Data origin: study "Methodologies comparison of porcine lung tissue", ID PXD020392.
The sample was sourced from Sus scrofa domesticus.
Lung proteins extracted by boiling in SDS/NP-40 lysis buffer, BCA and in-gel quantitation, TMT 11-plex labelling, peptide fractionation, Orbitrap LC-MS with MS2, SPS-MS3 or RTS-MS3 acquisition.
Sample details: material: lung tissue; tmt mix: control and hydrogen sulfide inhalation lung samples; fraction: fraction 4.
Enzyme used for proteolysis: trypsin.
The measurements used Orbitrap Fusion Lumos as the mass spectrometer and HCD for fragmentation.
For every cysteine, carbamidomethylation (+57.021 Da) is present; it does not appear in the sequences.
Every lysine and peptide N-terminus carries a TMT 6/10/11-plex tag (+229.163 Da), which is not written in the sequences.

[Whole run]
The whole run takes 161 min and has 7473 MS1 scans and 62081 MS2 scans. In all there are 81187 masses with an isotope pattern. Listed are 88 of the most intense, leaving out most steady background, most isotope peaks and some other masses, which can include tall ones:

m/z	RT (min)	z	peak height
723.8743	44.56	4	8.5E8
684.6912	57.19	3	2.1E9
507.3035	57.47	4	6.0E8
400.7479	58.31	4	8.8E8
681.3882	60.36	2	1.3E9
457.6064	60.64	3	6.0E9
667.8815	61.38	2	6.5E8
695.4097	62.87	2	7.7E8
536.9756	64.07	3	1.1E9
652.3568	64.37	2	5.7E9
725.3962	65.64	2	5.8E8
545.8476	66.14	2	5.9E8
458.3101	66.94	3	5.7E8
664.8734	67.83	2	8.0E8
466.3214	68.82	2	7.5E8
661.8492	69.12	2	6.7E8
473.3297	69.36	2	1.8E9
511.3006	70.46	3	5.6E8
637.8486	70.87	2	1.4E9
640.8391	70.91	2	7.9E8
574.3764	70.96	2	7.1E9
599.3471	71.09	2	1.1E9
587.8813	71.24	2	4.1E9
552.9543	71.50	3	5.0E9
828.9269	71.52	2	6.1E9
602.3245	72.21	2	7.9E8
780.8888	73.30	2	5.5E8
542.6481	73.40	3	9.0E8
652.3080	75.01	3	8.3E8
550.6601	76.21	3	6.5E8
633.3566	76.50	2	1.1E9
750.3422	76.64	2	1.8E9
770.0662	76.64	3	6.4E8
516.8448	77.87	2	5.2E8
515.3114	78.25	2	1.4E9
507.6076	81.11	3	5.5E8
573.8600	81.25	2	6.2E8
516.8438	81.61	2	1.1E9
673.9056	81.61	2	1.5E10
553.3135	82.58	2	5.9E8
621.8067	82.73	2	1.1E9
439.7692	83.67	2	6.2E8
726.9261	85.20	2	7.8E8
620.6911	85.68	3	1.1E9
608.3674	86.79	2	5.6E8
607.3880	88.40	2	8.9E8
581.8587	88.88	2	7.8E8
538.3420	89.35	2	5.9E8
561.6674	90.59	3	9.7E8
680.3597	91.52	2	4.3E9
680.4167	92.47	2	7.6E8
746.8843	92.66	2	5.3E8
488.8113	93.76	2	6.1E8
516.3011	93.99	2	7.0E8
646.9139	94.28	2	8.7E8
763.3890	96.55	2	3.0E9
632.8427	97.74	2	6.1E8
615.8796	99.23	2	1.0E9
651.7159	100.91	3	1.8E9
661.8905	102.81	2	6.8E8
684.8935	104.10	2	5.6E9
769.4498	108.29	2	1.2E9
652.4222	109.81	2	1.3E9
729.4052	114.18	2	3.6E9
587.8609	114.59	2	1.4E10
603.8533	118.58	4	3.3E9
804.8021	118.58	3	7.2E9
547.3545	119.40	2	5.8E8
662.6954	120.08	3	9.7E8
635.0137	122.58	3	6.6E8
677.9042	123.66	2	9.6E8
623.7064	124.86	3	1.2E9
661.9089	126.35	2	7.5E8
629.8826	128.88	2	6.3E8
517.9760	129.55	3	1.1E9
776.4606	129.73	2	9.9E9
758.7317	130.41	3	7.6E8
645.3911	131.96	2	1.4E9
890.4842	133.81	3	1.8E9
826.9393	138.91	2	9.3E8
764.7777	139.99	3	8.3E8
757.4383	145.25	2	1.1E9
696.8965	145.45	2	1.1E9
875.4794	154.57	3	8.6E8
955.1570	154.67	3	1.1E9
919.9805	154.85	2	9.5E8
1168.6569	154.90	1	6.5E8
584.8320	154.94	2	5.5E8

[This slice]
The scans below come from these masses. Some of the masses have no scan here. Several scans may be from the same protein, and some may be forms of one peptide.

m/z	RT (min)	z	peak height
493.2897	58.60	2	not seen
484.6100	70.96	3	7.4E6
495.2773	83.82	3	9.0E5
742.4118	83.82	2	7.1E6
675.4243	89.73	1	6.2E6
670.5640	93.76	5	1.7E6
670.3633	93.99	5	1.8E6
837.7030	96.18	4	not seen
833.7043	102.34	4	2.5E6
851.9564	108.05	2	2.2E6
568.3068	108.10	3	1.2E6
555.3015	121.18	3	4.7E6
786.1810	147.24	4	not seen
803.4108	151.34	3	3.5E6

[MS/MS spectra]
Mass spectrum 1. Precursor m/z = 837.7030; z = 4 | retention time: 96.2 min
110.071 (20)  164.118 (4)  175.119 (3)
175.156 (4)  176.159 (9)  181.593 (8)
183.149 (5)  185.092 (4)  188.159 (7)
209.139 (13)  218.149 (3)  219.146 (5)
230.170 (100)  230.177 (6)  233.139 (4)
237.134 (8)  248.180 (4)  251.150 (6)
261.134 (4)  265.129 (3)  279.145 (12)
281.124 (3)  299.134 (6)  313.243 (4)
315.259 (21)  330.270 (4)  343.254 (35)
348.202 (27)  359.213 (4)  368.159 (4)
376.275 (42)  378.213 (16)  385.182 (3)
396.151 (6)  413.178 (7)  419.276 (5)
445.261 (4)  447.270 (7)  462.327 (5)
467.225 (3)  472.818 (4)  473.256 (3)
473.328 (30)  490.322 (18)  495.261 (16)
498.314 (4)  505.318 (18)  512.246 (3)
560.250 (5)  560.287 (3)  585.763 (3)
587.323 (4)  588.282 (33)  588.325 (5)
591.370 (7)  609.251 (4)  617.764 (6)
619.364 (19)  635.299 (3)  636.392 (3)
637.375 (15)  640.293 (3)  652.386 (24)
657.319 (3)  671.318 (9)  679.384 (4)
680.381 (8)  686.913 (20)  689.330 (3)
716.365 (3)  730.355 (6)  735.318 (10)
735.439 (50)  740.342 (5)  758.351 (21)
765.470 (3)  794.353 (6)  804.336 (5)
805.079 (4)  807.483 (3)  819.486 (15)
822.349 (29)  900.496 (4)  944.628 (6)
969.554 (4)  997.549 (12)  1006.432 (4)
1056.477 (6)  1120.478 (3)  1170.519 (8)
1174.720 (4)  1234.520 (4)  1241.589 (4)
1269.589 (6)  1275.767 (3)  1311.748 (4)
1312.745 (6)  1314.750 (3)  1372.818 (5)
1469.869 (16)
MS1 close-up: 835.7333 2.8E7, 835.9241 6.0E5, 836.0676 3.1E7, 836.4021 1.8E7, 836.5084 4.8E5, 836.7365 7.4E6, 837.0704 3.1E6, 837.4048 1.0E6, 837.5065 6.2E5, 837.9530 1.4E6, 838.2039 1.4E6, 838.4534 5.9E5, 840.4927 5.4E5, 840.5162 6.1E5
Match: ENDM(ox)SPSNNVVPIHVPPTTENKPK - very strong, 99%
Source protein: Ras-related protein Rab-11A (RAB11A, Q52NJ1)
Ions assigned:
  230.170 intact tag
  735.439 y9^2
  376.275 y1
  588.282 b3
  473.328 y2
  822.349 b5
  348.202 int PIH
  758.351 b5-64
  110.071 imm. H
  686.913 y8^2
  1469.869 y9
  735.318 b4
  671.318 b4-64
  1170.519 b9-64
  447.270 int VPIH
  413.178 int PSNN
  1269.589 b10-64
  1056.477 b8-64
  944.628 y4
  794.353 a5
  299.134 int PSN
  804.336 b5-18
  1372.818 y8
  1006.432 b7
  1174.720 y6
  1234.520 b9
  900.496 int PTTENK
  445.261 a2
  359.213 b1
  472.818 y4^2
  473.256 b2
  640.293 int PPTTEN
  560.287 a3
  1275.767 y7
  1120.478 b8
  512.246 int PSNNV
  281.124 int PSN-18

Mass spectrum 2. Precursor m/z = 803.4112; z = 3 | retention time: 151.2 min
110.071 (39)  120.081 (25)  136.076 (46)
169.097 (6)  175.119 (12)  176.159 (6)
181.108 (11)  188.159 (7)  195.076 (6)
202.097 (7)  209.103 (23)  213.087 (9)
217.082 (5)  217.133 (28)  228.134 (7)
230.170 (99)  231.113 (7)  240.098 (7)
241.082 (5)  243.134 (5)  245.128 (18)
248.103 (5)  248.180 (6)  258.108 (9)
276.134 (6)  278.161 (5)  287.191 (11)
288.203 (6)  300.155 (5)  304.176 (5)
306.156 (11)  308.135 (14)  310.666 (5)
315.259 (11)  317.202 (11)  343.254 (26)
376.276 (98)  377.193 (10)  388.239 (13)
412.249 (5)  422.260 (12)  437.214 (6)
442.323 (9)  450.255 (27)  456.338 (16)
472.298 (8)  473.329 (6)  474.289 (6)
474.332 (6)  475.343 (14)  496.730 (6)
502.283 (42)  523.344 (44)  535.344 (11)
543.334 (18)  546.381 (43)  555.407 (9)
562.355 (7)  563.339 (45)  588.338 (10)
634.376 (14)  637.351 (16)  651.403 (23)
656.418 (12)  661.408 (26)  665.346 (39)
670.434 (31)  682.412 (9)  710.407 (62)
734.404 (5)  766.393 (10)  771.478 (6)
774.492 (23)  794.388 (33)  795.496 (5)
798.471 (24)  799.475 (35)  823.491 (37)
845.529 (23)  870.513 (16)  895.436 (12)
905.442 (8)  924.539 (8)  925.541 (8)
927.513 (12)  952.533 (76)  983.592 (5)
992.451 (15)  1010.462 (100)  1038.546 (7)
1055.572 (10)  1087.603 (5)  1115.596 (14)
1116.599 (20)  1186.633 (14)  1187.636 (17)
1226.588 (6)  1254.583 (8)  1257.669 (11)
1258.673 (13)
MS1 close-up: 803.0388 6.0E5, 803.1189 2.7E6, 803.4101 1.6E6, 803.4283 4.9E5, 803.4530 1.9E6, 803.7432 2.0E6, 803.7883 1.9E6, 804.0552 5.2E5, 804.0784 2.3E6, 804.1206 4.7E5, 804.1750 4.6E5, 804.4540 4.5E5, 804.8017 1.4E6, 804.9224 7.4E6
Match: SANYETDPFVQEFQFK - very strong, 99%
Source protein: Protein argonaute-3 (AGO3, F1SV62)
Ions assigned:
  1010.462 b7
  230.170 intact tag
  376.276 y1
  136.076 imm. Y
  523.344 y2
  502.283 b3
  665.346 b4
  794.388 b5
  120.081 imm. F
  798.471 y4
  651.403 y3
  637.351 a4
  992.451 b7-18
  634.376 y3-17
  388.239 b2
  895.436 b6
  927.513 y5
  317.202 b1
  1055.572 y6
  766.393 a5
  1254.583 b9
  1038.546 y6-17
  474.289 a3
  1226.588 a9
Likely co-fragmented peptide: GYIFLEYAAPAHALDAVK (3+), giving b2 450.255, y2 475.343, y3 546.381, b3 563.339, y4 661.408, b4 710.407, y5 774.492, b5 823.491, y6 845.529, b6 952.533, b7 1115.596, b8 1186.633, b9 1257.669

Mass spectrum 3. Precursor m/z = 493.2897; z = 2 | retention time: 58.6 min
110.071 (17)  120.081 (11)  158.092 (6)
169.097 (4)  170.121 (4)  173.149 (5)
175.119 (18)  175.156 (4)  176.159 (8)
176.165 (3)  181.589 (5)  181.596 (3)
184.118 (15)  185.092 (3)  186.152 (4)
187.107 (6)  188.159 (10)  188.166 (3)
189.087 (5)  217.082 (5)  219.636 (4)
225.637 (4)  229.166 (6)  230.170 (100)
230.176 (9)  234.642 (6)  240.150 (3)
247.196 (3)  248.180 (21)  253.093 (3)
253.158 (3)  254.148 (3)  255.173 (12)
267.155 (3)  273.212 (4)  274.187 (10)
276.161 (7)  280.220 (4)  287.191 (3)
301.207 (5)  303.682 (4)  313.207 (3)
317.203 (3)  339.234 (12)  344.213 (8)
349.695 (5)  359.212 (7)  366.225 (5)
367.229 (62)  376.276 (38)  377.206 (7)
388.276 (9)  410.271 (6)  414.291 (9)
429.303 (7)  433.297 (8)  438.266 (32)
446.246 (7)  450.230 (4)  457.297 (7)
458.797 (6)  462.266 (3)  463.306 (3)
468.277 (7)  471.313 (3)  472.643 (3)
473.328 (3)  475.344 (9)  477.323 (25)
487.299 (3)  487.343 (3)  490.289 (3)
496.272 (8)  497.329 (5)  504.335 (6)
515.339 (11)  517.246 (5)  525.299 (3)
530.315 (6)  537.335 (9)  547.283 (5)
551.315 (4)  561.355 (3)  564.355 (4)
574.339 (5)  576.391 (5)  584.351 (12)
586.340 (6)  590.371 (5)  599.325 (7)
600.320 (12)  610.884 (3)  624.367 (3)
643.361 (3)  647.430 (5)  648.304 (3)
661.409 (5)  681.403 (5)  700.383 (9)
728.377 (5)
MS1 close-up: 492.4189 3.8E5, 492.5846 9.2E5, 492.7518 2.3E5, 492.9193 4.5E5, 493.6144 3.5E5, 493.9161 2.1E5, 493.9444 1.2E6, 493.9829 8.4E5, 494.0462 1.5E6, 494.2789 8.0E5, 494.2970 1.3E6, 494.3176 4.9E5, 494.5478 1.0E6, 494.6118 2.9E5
Match: not identified

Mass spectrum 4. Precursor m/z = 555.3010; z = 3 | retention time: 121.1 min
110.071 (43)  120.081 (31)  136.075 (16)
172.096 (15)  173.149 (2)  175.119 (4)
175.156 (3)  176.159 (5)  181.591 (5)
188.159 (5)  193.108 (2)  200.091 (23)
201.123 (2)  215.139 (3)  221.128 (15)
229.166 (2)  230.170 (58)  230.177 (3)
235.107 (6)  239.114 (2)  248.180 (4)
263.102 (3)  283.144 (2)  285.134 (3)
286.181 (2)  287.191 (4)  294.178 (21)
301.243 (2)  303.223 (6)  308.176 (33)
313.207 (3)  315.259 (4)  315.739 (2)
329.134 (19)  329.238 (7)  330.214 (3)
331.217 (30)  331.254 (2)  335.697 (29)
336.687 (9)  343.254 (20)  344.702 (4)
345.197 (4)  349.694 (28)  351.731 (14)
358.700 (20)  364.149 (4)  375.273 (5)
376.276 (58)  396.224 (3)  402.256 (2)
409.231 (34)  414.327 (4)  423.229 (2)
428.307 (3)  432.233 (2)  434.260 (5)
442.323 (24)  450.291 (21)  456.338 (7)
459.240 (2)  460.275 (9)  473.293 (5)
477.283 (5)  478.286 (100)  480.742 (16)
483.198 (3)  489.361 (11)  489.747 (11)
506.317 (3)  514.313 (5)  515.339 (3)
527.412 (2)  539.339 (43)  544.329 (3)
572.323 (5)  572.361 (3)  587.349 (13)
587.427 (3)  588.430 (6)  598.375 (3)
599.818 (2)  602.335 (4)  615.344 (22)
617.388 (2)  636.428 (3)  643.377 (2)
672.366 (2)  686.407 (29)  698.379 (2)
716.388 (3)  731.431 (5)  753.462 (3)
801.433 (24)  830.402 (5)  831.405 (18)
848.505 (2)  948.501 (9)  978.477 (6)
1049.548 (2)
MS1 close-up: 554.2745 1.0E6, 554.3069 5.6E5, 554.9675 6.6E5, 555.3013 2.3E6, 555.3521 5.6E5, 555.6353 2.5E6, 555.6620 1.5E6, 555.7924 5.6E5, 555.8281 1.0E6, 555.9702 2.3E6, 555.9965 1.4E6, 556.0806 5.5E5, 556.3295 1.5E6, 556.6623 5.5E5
Match: TFHTFDFYK - very strong, 99%
Source protein: Large ribosomal subunit protein mL38 (A0A8D0U5W2)
Ions assigned:
  478.286 b2
  376.276 y1
  230.170 intact tag
  110.071 imm. H
  539.339 y2
  308.176 b3^2
  120.081 imm. F
  331.217 b1
  686.407 y3
  349.694 b4-18^2
  801.433 y4
  615.344 b3
  450.291 a2
  358.700 b4^2
  480.742 b6-18^2
  136.075 imm. Y
  587.349 a3
  489.747 b6^2
  460.275 b2-18
  948.501 y5
  235.107 int FD-28
  303.223 a1
  364.149 int TFD
  716.388 b4
  285.134 int FH
  263.102 int FD
  423.229 b5-18^2
  698.379 b4-18
  1049.548 y6
  432.233 b5^2
  239.114 int HT
Likely co-fragmented peptide: TAAENDFVVLK (3+), giving b2 402.256, b3 473.293, y2 489.361, y3 588.430, b4 602.335, b6 831.405, b7 978.477

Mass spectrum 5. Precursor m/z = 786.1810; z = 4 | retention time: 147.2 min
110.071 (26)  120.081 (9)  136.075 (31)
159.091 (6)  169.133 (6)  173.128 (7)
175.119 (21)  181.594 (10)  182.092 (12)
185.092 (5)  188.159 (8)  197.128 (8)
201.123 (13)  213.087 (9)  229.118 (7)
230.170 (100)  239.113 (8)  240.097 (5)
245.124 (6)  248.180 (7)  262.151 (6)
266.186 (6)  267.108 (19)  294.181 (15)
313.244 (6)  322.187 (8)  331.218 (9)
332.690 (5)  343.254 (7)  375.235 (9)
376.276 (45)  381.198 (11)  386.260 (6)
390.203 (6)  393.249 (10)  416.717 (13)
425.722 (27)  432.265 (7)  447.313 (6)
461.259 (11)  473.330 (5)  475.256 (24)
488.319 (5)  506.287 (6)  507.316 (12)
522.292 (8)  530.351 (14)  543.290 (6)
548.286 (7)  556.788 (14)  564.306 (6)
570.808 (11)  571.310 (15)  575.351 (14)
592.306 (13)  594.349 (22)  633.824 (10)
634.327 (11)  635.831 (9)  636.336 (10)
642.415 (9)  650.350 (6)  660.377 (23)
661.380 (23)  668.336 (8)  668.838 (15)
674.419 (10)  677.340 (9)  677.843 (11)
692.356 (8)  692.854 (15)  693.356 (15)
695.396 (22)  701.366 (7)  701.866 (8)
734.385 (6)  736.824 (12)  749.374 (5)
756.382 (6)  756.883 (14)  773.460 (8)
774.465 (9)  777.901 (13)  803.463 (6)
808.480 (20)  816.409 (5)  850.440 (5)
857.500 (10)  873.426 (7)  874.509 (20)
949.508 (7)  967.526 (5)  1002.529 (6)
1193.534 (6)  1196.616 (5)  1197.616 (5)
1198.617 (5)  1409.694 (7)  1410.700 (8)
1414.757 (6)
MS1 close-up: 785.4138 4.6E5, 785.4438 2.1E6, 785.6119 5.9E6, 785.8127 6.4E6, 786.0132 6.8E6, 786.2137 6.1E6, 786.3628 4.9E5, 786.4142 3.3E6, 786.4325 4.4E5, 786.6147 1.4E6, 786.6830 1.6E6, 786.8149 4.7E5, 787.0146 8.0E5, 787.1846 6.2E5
Match: THSHSAVYATSLSPPVVEQIITSMK - very strong, 99%
Source protein: serine C-palmitoyltransferase (SPTLC2, A0A4X1T2C0)
Ions assigned:
  230.170 intact tag
  376.276 y1
  136.075 imm. Y
  425.722 b6^2
  110.071 imm. H
  475.256 b7^2
  695.396 y4
  594.349 y3
  808.480 y5
  294.181 int PPV
  556.788 b8^2
  592.306 b9^2
  416.717 b6-18^2
  507.316 y2
  677.843 b11-18^2 isotope
  634.327 b10-18^2 isotope
  381.198 b5-18^2
  393.249 int PPVV
  633.824 b10-18^2
  331.218 b1
  677.340 b11-18^2
  522.292 int PPVVE
  949.508 b7
  390.203 b5^2
  650.350 int PPVVEQ
  850.440 b6
Likely co-fragmented peptide: TTIDLTHEENQYSIGNLKPDTEYEVSLISR (5+), giving y1 175.119, y2 262.151, y3 375.235, b2 432.265, y4 488.319, y5 575.351, b4 660.377, y6 674.419, b5 773.460, y7 803.463, b6 874.509, y10 1196.616

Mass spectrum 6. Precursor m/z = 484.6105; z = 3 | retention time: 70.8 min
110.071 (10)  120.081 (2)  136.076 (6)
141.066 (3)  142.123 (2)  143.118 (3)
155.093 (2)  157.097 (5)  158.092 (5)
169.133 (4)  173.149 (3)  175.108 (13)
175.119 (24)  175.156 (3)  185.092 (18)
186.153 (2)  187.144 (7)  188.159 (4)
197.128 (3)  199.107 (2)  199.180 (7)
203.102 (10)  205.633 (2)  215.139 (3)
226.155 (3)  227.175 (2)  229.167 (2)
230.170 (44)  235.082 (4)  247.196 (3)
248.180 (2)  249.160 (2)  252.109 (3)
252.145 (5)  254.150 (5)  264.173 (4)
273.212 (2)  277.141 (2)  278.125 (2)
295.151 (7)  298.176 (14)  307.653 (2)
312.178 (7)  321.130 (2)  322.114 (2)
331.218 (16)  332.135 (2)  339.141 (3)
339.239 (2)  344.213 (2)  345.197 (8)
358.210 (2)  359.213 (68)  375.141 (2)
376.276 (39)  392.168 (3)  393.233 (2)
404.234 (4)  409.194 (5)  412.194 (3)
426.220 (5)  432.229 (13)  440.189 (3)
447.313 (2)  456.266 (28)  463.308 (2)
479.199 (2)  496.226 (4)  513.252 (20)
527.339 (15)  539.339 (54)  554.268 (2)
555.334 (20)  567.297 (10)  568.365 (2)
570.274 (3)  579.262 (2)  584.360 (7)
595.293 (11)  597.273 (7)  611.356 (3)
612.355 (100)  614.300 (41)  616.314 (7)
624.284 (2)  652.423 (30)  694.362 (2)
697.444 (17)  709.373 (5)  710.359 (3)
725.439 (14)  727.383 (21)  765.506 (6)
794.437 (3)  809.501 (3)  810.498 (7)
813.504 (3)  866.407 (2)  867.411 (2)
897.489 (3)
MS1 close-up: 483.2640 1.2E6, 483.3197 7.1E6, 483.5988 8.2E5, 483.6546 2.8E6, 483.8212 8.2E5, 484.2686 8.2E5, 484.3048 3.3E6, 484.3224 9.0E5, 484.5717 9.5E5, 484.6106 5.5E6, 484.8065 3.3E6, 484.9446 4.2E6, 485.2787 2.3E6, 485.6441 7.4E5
Match: EPVGILTSNHR - very strong, 99%
Source protein: Carnitine O-acetyltransferase (CRAT, A0A287A2X3)
Ions assigned:
  612.355 b4
  359.213 b1
  230.170 intact tag
  614.300 y5
  456.266 b2
  175.119 y1
  727.383 y6
  555.334 b3
  513.252 y4
  697.444 a5
  331.218 a1
  527.339 a3
  725.439 b5
  110.071 imm. H
  312.178 y2
  199.180 int IL-28
  295.151 y2-17
  584.360 a4
  187.144 int LT-28
  597.273 y5-17
  426.220 y3
  157.097 int VG
  254.150 int PVG
  709.373 y6-18
  158.092 y1-17
  409.194 y3-17
  169.133 int PV-28
  496.226 y4-17
  252.109 int NH
  710.359 y6-17
  339.141 int SNH
  215.139 int LT
  897.489 y8
  197.128 int PV
  440.189 int TSNH
  307.653 y5^2
  321.130 int SNH-18
  227.175 int IL

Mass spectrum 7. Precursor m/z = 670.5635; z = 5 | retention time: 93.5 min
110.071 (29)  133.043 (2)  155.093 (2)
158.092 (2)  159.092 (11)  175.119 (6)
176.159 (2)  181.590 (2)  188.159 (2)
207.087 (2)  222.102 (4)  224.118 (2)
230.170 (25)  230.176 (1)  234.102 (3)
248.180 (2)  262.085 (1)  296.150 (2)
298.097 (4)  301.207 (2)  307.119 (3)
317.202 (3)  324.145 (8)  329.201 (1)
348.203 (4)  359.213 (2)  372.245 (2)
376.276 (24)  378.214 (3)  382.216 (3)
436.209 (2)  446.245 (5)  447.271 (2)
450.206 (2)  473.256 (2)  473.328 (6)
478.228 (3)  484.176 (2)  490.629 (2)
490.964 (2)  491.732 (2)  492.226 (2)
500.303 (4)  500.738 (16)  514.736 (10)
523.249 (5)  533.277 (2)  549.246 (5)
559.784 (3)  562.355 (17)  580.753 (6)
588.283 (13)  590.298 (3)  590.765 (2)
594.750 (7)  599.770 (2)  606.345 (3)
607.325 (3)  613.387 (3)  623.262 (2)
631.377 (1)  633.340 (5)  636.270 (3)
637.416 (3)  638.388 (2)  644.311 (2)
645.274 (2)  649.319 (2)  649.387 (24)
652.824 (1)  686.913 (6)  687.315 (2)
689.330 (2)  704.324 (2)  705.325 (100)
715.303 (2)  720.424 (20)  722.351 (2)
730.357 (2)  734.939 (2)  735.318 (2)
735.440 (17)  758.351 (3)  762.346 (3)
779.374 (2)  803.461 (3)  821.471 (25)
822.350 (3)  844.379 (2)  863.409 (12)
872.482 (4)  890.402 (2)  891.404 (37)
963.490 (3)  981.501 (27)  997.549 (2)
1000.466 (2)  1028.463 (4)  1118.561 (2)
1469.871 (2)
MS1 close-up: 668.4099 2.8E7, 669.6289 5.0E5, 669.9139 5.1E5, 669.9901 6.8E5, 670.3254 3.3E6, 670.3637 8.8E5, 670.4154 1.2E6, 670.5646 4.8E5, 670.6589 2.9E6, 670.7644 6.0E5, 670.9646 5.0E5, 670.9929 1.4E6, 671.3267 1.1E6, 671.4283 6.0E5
Match: ENDM(ox)SPSNNVVPIHVPPTTENKPK via the M+1 peak - strong, 85%
Source protein: Ras-related protein Rab-11A (RAB11A, Q52NJ1)
Ions assigned:
  110.071 imm. H
  230.170 intact tag
  376.276 y1
  735.440 y9^2
  588.283 b3
  473.328 y2
  686.913 y8^2
  822.350 b5
  758.351 b5-64
  1469.871 y9
  473.256 b2
  735.318 b4
  638.388 y7^2
  359.213 b1
  490.964 y9^3 isotope
  490.629 y9^3

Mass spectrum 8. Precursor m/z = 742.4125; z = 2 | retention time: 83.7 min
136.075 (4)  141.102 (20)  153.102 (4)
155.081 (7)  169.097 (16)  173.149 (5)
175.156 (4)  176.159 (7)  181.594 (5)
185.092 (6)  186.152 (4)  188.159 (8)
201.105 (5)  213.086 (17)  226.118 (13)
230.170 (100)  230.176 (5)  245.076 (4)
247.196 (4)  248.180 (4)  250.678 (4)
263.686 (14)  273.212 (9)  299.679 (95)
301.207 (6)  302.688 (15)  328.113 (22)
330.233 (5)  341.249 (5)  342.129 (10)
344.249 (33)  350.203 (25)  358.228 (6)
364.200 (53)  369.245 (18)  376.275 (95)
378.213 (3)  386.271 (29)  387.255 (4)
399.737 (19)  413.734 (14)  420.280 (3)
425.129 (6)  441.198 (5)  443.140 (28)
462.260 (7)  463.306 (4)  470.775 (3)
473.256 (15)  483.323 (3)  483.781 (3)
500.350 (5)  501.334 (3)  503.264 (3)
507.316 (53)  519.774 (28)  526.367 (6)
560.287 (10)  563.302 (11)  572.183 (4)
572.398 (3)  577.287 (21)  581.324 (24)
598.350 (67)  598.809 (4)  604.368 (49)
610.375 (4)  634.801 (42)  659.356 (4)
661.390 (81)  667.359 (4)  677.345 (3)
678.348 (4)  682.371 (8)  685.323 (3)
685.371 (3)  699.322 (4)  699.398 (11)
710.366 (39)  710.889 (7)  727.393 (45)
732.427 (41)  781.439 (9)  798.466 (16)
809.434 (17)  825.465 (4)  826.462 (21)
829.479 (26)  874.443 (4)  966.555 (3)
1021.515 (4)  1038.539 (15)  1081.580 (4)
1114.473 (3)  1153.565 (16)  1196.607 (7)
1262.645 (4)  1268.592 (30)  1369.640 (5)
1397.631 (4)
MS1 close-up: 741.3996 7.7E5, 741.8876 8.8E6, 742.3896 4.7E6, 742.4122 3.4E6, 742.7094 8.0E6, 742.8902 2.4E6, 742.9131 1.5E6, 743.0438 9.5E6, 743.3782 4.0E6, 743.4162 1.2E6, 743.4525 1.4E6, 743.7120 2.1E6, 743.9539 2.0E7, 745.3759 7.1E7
Match: QDSVTNFSK - strong, 90%
Source protein: Carnitine O-acetyltransferase (CRAT, A0A287A2X3)
Ions assigned:
  230.170 intact tag
  376.275 y1
  473.256 b2
  560.287 b3
  358.228 b1
  330.233 a1
  659.356 b4
  463.306 y2
  1021.515 b7
  610.375 y3
  825.465 y5
  874.443 b6
Likely co-fragmented peptide: RPDEVPDDDEPAGPMK (3+), giving b2 483.323, y2 507.316, b3 598.350, y3 604.368, y4 661.390, b4 727.393, y5 732.427, b5 826.462, y6 829.479, b7 1038.539, b8 1153.565, b9 1268.592, b10 1397.631

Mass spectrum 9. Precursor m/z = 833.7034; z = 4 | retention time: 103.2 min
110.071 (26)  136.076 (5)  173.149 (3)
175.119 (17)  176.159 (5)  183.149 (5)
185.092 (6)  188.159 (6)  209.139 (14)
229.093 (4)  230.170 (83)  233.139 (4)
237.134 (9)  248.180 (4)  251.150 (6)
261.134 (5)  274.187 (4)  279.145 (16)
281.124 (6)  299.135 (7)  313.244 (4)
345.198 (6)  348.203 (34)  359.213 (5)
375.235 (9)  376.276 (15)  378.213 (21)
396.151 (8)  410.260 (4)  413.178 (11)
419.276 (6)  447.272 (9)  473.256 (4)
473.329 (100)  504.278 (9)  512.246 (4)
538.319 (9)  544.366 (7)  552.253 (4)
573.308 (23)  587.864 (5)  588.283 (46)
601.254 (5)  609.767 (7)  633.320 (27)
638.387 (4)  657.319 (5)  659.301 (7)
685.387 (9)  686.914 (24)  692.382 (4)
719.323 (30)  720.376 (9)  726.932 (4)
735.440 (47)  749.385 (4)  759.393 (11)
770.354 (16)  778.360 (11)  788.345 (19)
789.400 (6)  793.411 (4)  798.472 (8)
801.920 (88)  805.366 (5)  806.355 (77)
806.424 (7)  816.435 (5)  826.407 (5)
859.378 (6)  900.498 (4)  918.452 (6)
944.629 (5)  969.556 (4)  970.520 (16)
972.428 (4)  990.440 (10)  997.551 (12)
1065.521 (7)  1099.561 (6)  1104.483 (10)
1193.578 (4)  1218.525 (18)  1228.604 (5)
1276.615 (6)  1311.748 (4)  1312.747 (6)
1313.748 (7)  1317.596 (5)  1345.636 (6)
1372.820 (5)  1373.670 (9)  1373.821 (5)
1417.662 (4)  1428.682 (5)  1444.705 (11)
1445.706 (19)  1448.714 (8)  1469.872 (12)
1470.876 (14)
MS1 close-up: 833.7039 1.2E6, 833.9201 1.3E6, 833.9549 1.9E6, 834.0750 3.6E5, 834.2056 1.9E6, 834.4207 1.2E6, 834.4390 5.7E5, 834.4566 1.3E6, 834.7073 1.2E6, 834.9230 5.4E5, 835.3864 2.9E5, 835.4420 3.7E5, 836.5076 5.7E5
Against scan 1, the neutral mass is about 16.00 Da lighter. The peaks in common include that scan's b3, y1, y2, y4, y8, y8^2, y9 and y9^2. Shifted by that mass: scan 1's b4 to 719.323, b5 to 806.355, b7 to 990.440, b8 to 1104.483, b9 to 1218.525.
Match: ENDMSPSNNVVPIHVPPTTENKPK - very strong, 99%
Source protein: Ras-related protein Rab-11A (RAB11A, Q52NJ1)
Ions assigned:
  473.329 y2
  230.170 intact tag
  806.355 b5
  735.440 y9^2
  588.283 b3
  348.203 int PIH
  719.323 b4
  110.071 imm. H
  686.914 y8^2
  788.345 b5-18
  1218.525 b9
  376.276 y1
  1470.876 y9 isotope
  1469.872 y9
  778.360 a5
  413.178 int PSNN
  1104.483 b8
  990.440 b7
  447.272 int VPIH
  299.135 int PSN
  281.124 int PSN-18
  359.213 b1
  1317.596 b10
  944.629 y4
  1373.821 y8 isotope
  587.864 y6^2
  1372.820 y8
  638.387 y7^2
  900.498 int PTTENK
  473.256 b2
  512.246 int PSNNV
  726.932 y9-17^2
  972.428 b7-18

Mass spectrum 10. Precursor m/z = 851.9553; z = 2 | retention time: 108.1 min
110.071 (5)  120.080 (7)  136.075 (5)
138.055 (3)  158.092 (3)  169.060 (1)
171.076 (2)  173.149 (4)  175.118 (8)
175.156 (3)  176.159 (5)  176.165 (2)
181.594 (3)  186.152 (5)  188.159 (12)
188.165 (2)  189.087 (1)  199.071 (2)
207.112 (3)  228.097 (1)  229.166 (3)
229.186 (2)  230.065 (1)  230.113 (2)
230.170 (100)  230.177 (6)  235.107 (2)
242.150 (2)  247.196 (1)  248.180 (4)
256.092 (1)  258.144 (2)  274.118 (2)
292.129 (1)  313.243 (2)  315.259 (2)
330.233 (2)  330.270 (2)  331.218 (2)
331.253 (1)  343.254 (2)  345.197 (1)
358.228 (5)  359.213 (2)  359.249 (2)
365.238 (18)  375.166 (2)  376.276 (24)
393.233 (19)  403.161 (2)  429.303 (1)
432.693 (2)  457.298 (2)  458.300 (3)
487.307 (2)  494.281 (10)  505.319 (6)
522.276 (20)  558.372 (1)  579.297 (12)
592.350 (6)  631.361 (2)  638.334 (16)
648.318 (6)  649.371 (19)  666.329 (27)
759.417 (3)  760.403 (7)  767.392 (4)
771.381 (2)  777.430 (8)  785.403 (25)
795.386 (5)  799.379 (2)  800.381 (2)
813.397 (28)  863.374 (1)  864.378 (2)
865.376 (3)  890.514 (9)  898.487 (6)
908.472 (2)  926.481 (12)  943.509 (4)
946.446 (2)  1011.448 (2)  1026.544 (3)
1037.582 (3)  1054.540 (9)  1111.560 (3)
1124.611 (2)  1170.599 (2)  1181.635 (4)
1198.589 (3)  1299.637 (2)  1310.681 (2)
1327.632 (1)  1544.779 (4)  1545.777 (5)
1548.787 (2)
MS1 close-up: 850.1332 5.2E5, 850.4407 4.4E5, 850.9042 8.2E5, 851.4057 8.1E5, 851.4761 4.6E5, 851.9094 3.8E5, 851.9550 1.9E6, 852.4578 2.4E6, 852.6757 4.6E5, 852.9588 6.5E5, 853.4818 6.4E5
Match: YEGSFLQGSEK - very strong, 99%
Source protein: Complement component C6 (A0A8D1SWI7)
Ions assigned:
  230.170 intact tag
  813.397 b5
  666.329 b4
  785.403 a5
  376.276 y1
  522.276 b2
  393.233 b1
  649.371 y4
  365.238 a1
  638.334 a4
  579.297 b3
  926.481 b6
  494.281 a2
  1054.540 b7
  890.514 y6
  777.430 y5
  120.080 imm. F
  760.403 y5-17
  505.319 y2
  898.487 a6
  648.318 b4-18
  592.350 y3
  795.386 b5-18
  136.075 imm. Y
  1181.635 y9
  1037.582 y7
  1026.544 a7
  207.112 int SF-28
  759.417 y5-18
  1111.560 b8
  1198.589 b9
  274.118 int GSF-18
  1170.599 a9
  235.107 int SF
  1310.681 y10
  487.307 y2-18
  1124.611 y8
  908.472 b6-18
  359.249 y1-17
  1299.637 a10
  242.150 int LQ
  631.361 y4-18
  1327.632 b10
  292.129 int GSF

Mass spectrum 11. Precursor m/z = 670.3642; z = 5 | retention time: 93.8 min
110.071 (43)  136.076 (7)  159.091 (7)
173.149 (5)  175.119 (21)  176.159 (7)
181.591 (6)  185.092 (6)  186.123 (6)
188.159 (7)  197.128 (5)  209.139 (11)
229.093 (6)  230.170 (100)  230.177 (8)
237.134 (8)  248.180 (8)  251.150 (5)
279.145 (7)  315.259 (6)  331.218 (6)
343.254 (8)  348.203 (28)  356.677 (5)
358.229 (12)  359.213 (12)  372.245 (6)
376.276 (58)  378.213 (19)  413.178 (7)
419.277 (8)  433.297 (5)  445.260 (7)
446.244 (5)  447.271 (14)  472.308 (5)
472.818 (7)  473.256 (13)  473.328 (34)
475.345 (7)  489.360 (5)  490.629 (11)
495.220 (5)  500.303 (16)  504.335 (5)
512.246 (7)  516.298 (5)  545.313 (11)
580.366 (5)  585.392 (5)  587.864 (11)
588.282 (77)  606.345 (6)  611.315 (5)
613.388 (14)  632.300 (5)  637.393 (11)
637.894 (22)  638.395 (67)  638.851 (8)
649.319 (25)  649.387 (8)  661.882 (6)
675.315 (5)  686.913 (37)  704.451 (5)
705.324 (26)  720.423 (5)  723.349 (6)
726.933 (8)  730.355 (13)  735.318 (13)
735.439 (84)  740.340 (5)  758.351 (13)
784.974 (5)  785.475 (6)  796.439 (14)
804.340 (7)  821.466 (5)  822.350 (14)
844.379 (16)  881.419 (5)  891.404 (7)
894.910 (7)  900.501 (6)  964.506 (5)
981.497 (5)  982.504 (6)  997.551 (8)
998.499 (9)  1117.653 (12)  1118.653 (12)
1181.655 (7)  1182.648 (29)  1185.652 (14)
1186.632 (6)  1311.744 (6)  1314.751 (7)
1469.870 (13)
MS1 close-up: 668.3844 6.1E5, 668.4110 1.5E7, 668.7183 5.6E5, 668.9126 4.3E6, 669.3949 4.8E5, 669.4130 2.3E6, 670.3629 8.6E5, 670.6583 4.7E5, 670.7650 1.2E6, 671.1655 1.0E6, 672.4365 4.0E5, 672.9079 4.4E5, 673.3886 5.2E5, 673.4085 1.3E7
The same neutral mass as scan 1, at another charge, but 2 min earlier. Shared peaks include scan 1's b4, b5, y1, y2, y4^2, y8^2, y9 and y9^2.
Match: ENDM(ox)SPSNNVVPIHVPPTTENKPK - very strong, 99%
Source protein: Ras-related protein Rab-11A (RAB11A, Q52NJ1)
Ions assigned:
  230.170 intact tag
  735.439 y9^2
  588.282 b3
  376.276 y1
  110.071 imm. H
  686.913 y8^2
  473.328 y2
  348.203 int PIH
  447.271 int VPIH
  822.350 b5
  1469.870 y9
  473.256 b2
  735.318 b4
  758.351 b5-64
  359.213 b1
  490.629 y9^3
  587.864 y6^2
  726.933 y9-17^2
  512.246 int PSNNV
  413.178 int PSNN
  445.260 a2
  804.340 b5-18
  472.818 y4^2
  785.475 y10^2 isotope
  900.501 int PTTENK
  331.218 a1
  881.419 b14-18^2
  784.974 y10^2
  611.315 int PSNNVV
Likely co-fragmented peptide: SESGDWHCTASWK (3+), giving b2 446.244, y3 649.387, b5 705.324, y4 720.423, y5 821.466, b6 891.404, y6 981.497

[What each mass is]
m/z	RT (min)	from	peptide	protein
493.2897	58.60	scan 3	unlabelled	-
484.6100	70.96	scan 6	EPVGILTSNHR	CRAT
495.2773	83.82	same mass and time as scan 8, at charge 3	QDSVTNFSK	CRAT
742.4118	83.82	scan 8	QDSVTNFSK	CRAT
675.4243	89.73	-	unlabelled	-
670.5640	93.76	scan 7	ENDM(ox)SPSNNVVPIHVPPTTENKPK via the M+1 peak	RAB11A
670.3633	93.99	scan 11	ENDM(ox)SPSNNVVPIHVPPTTENKPK	RAB11A
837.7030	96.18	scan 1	ENDM(ox)SPSNNVVPIHVPPTTENKPK	RAB11A
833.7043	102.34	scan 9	ENDMSPSNNVVPIHVPPTTENKPK	RAB11A
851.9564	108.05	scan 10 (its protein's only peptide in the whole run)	YEGSFLQGSEK	Complement component C6 (A0A8D1SWI7) (rests on one peptide)
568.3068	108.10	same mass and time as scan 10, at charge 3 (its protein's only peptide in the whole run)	YEGSFLQGSEK	Complement component C6 (A0A8D1SWI7) (rests on one peptide)
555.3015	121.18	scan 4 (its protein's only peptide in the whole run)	TFHTFDFYK	Large ribosomal subunit protein mL38 (A0A8D0U5W2) (rests on one peptide)
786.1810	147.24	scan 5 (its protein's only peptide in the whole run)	THSHSAVYATSLSPPVVEQIITSMK	SPTLC2 (rests on one peptide)
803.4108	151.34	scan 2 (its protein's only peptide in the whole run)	SANYETDPFVQEFQFK	AGO3 (rests on one peptide)

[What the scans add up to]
- Scans 6 and 8: 2 peptides of Carnitine O-acetyltransferase (CRAT, A0A287A2X3). These scans cover residues 306-314 and 365-375 of its 745 residues.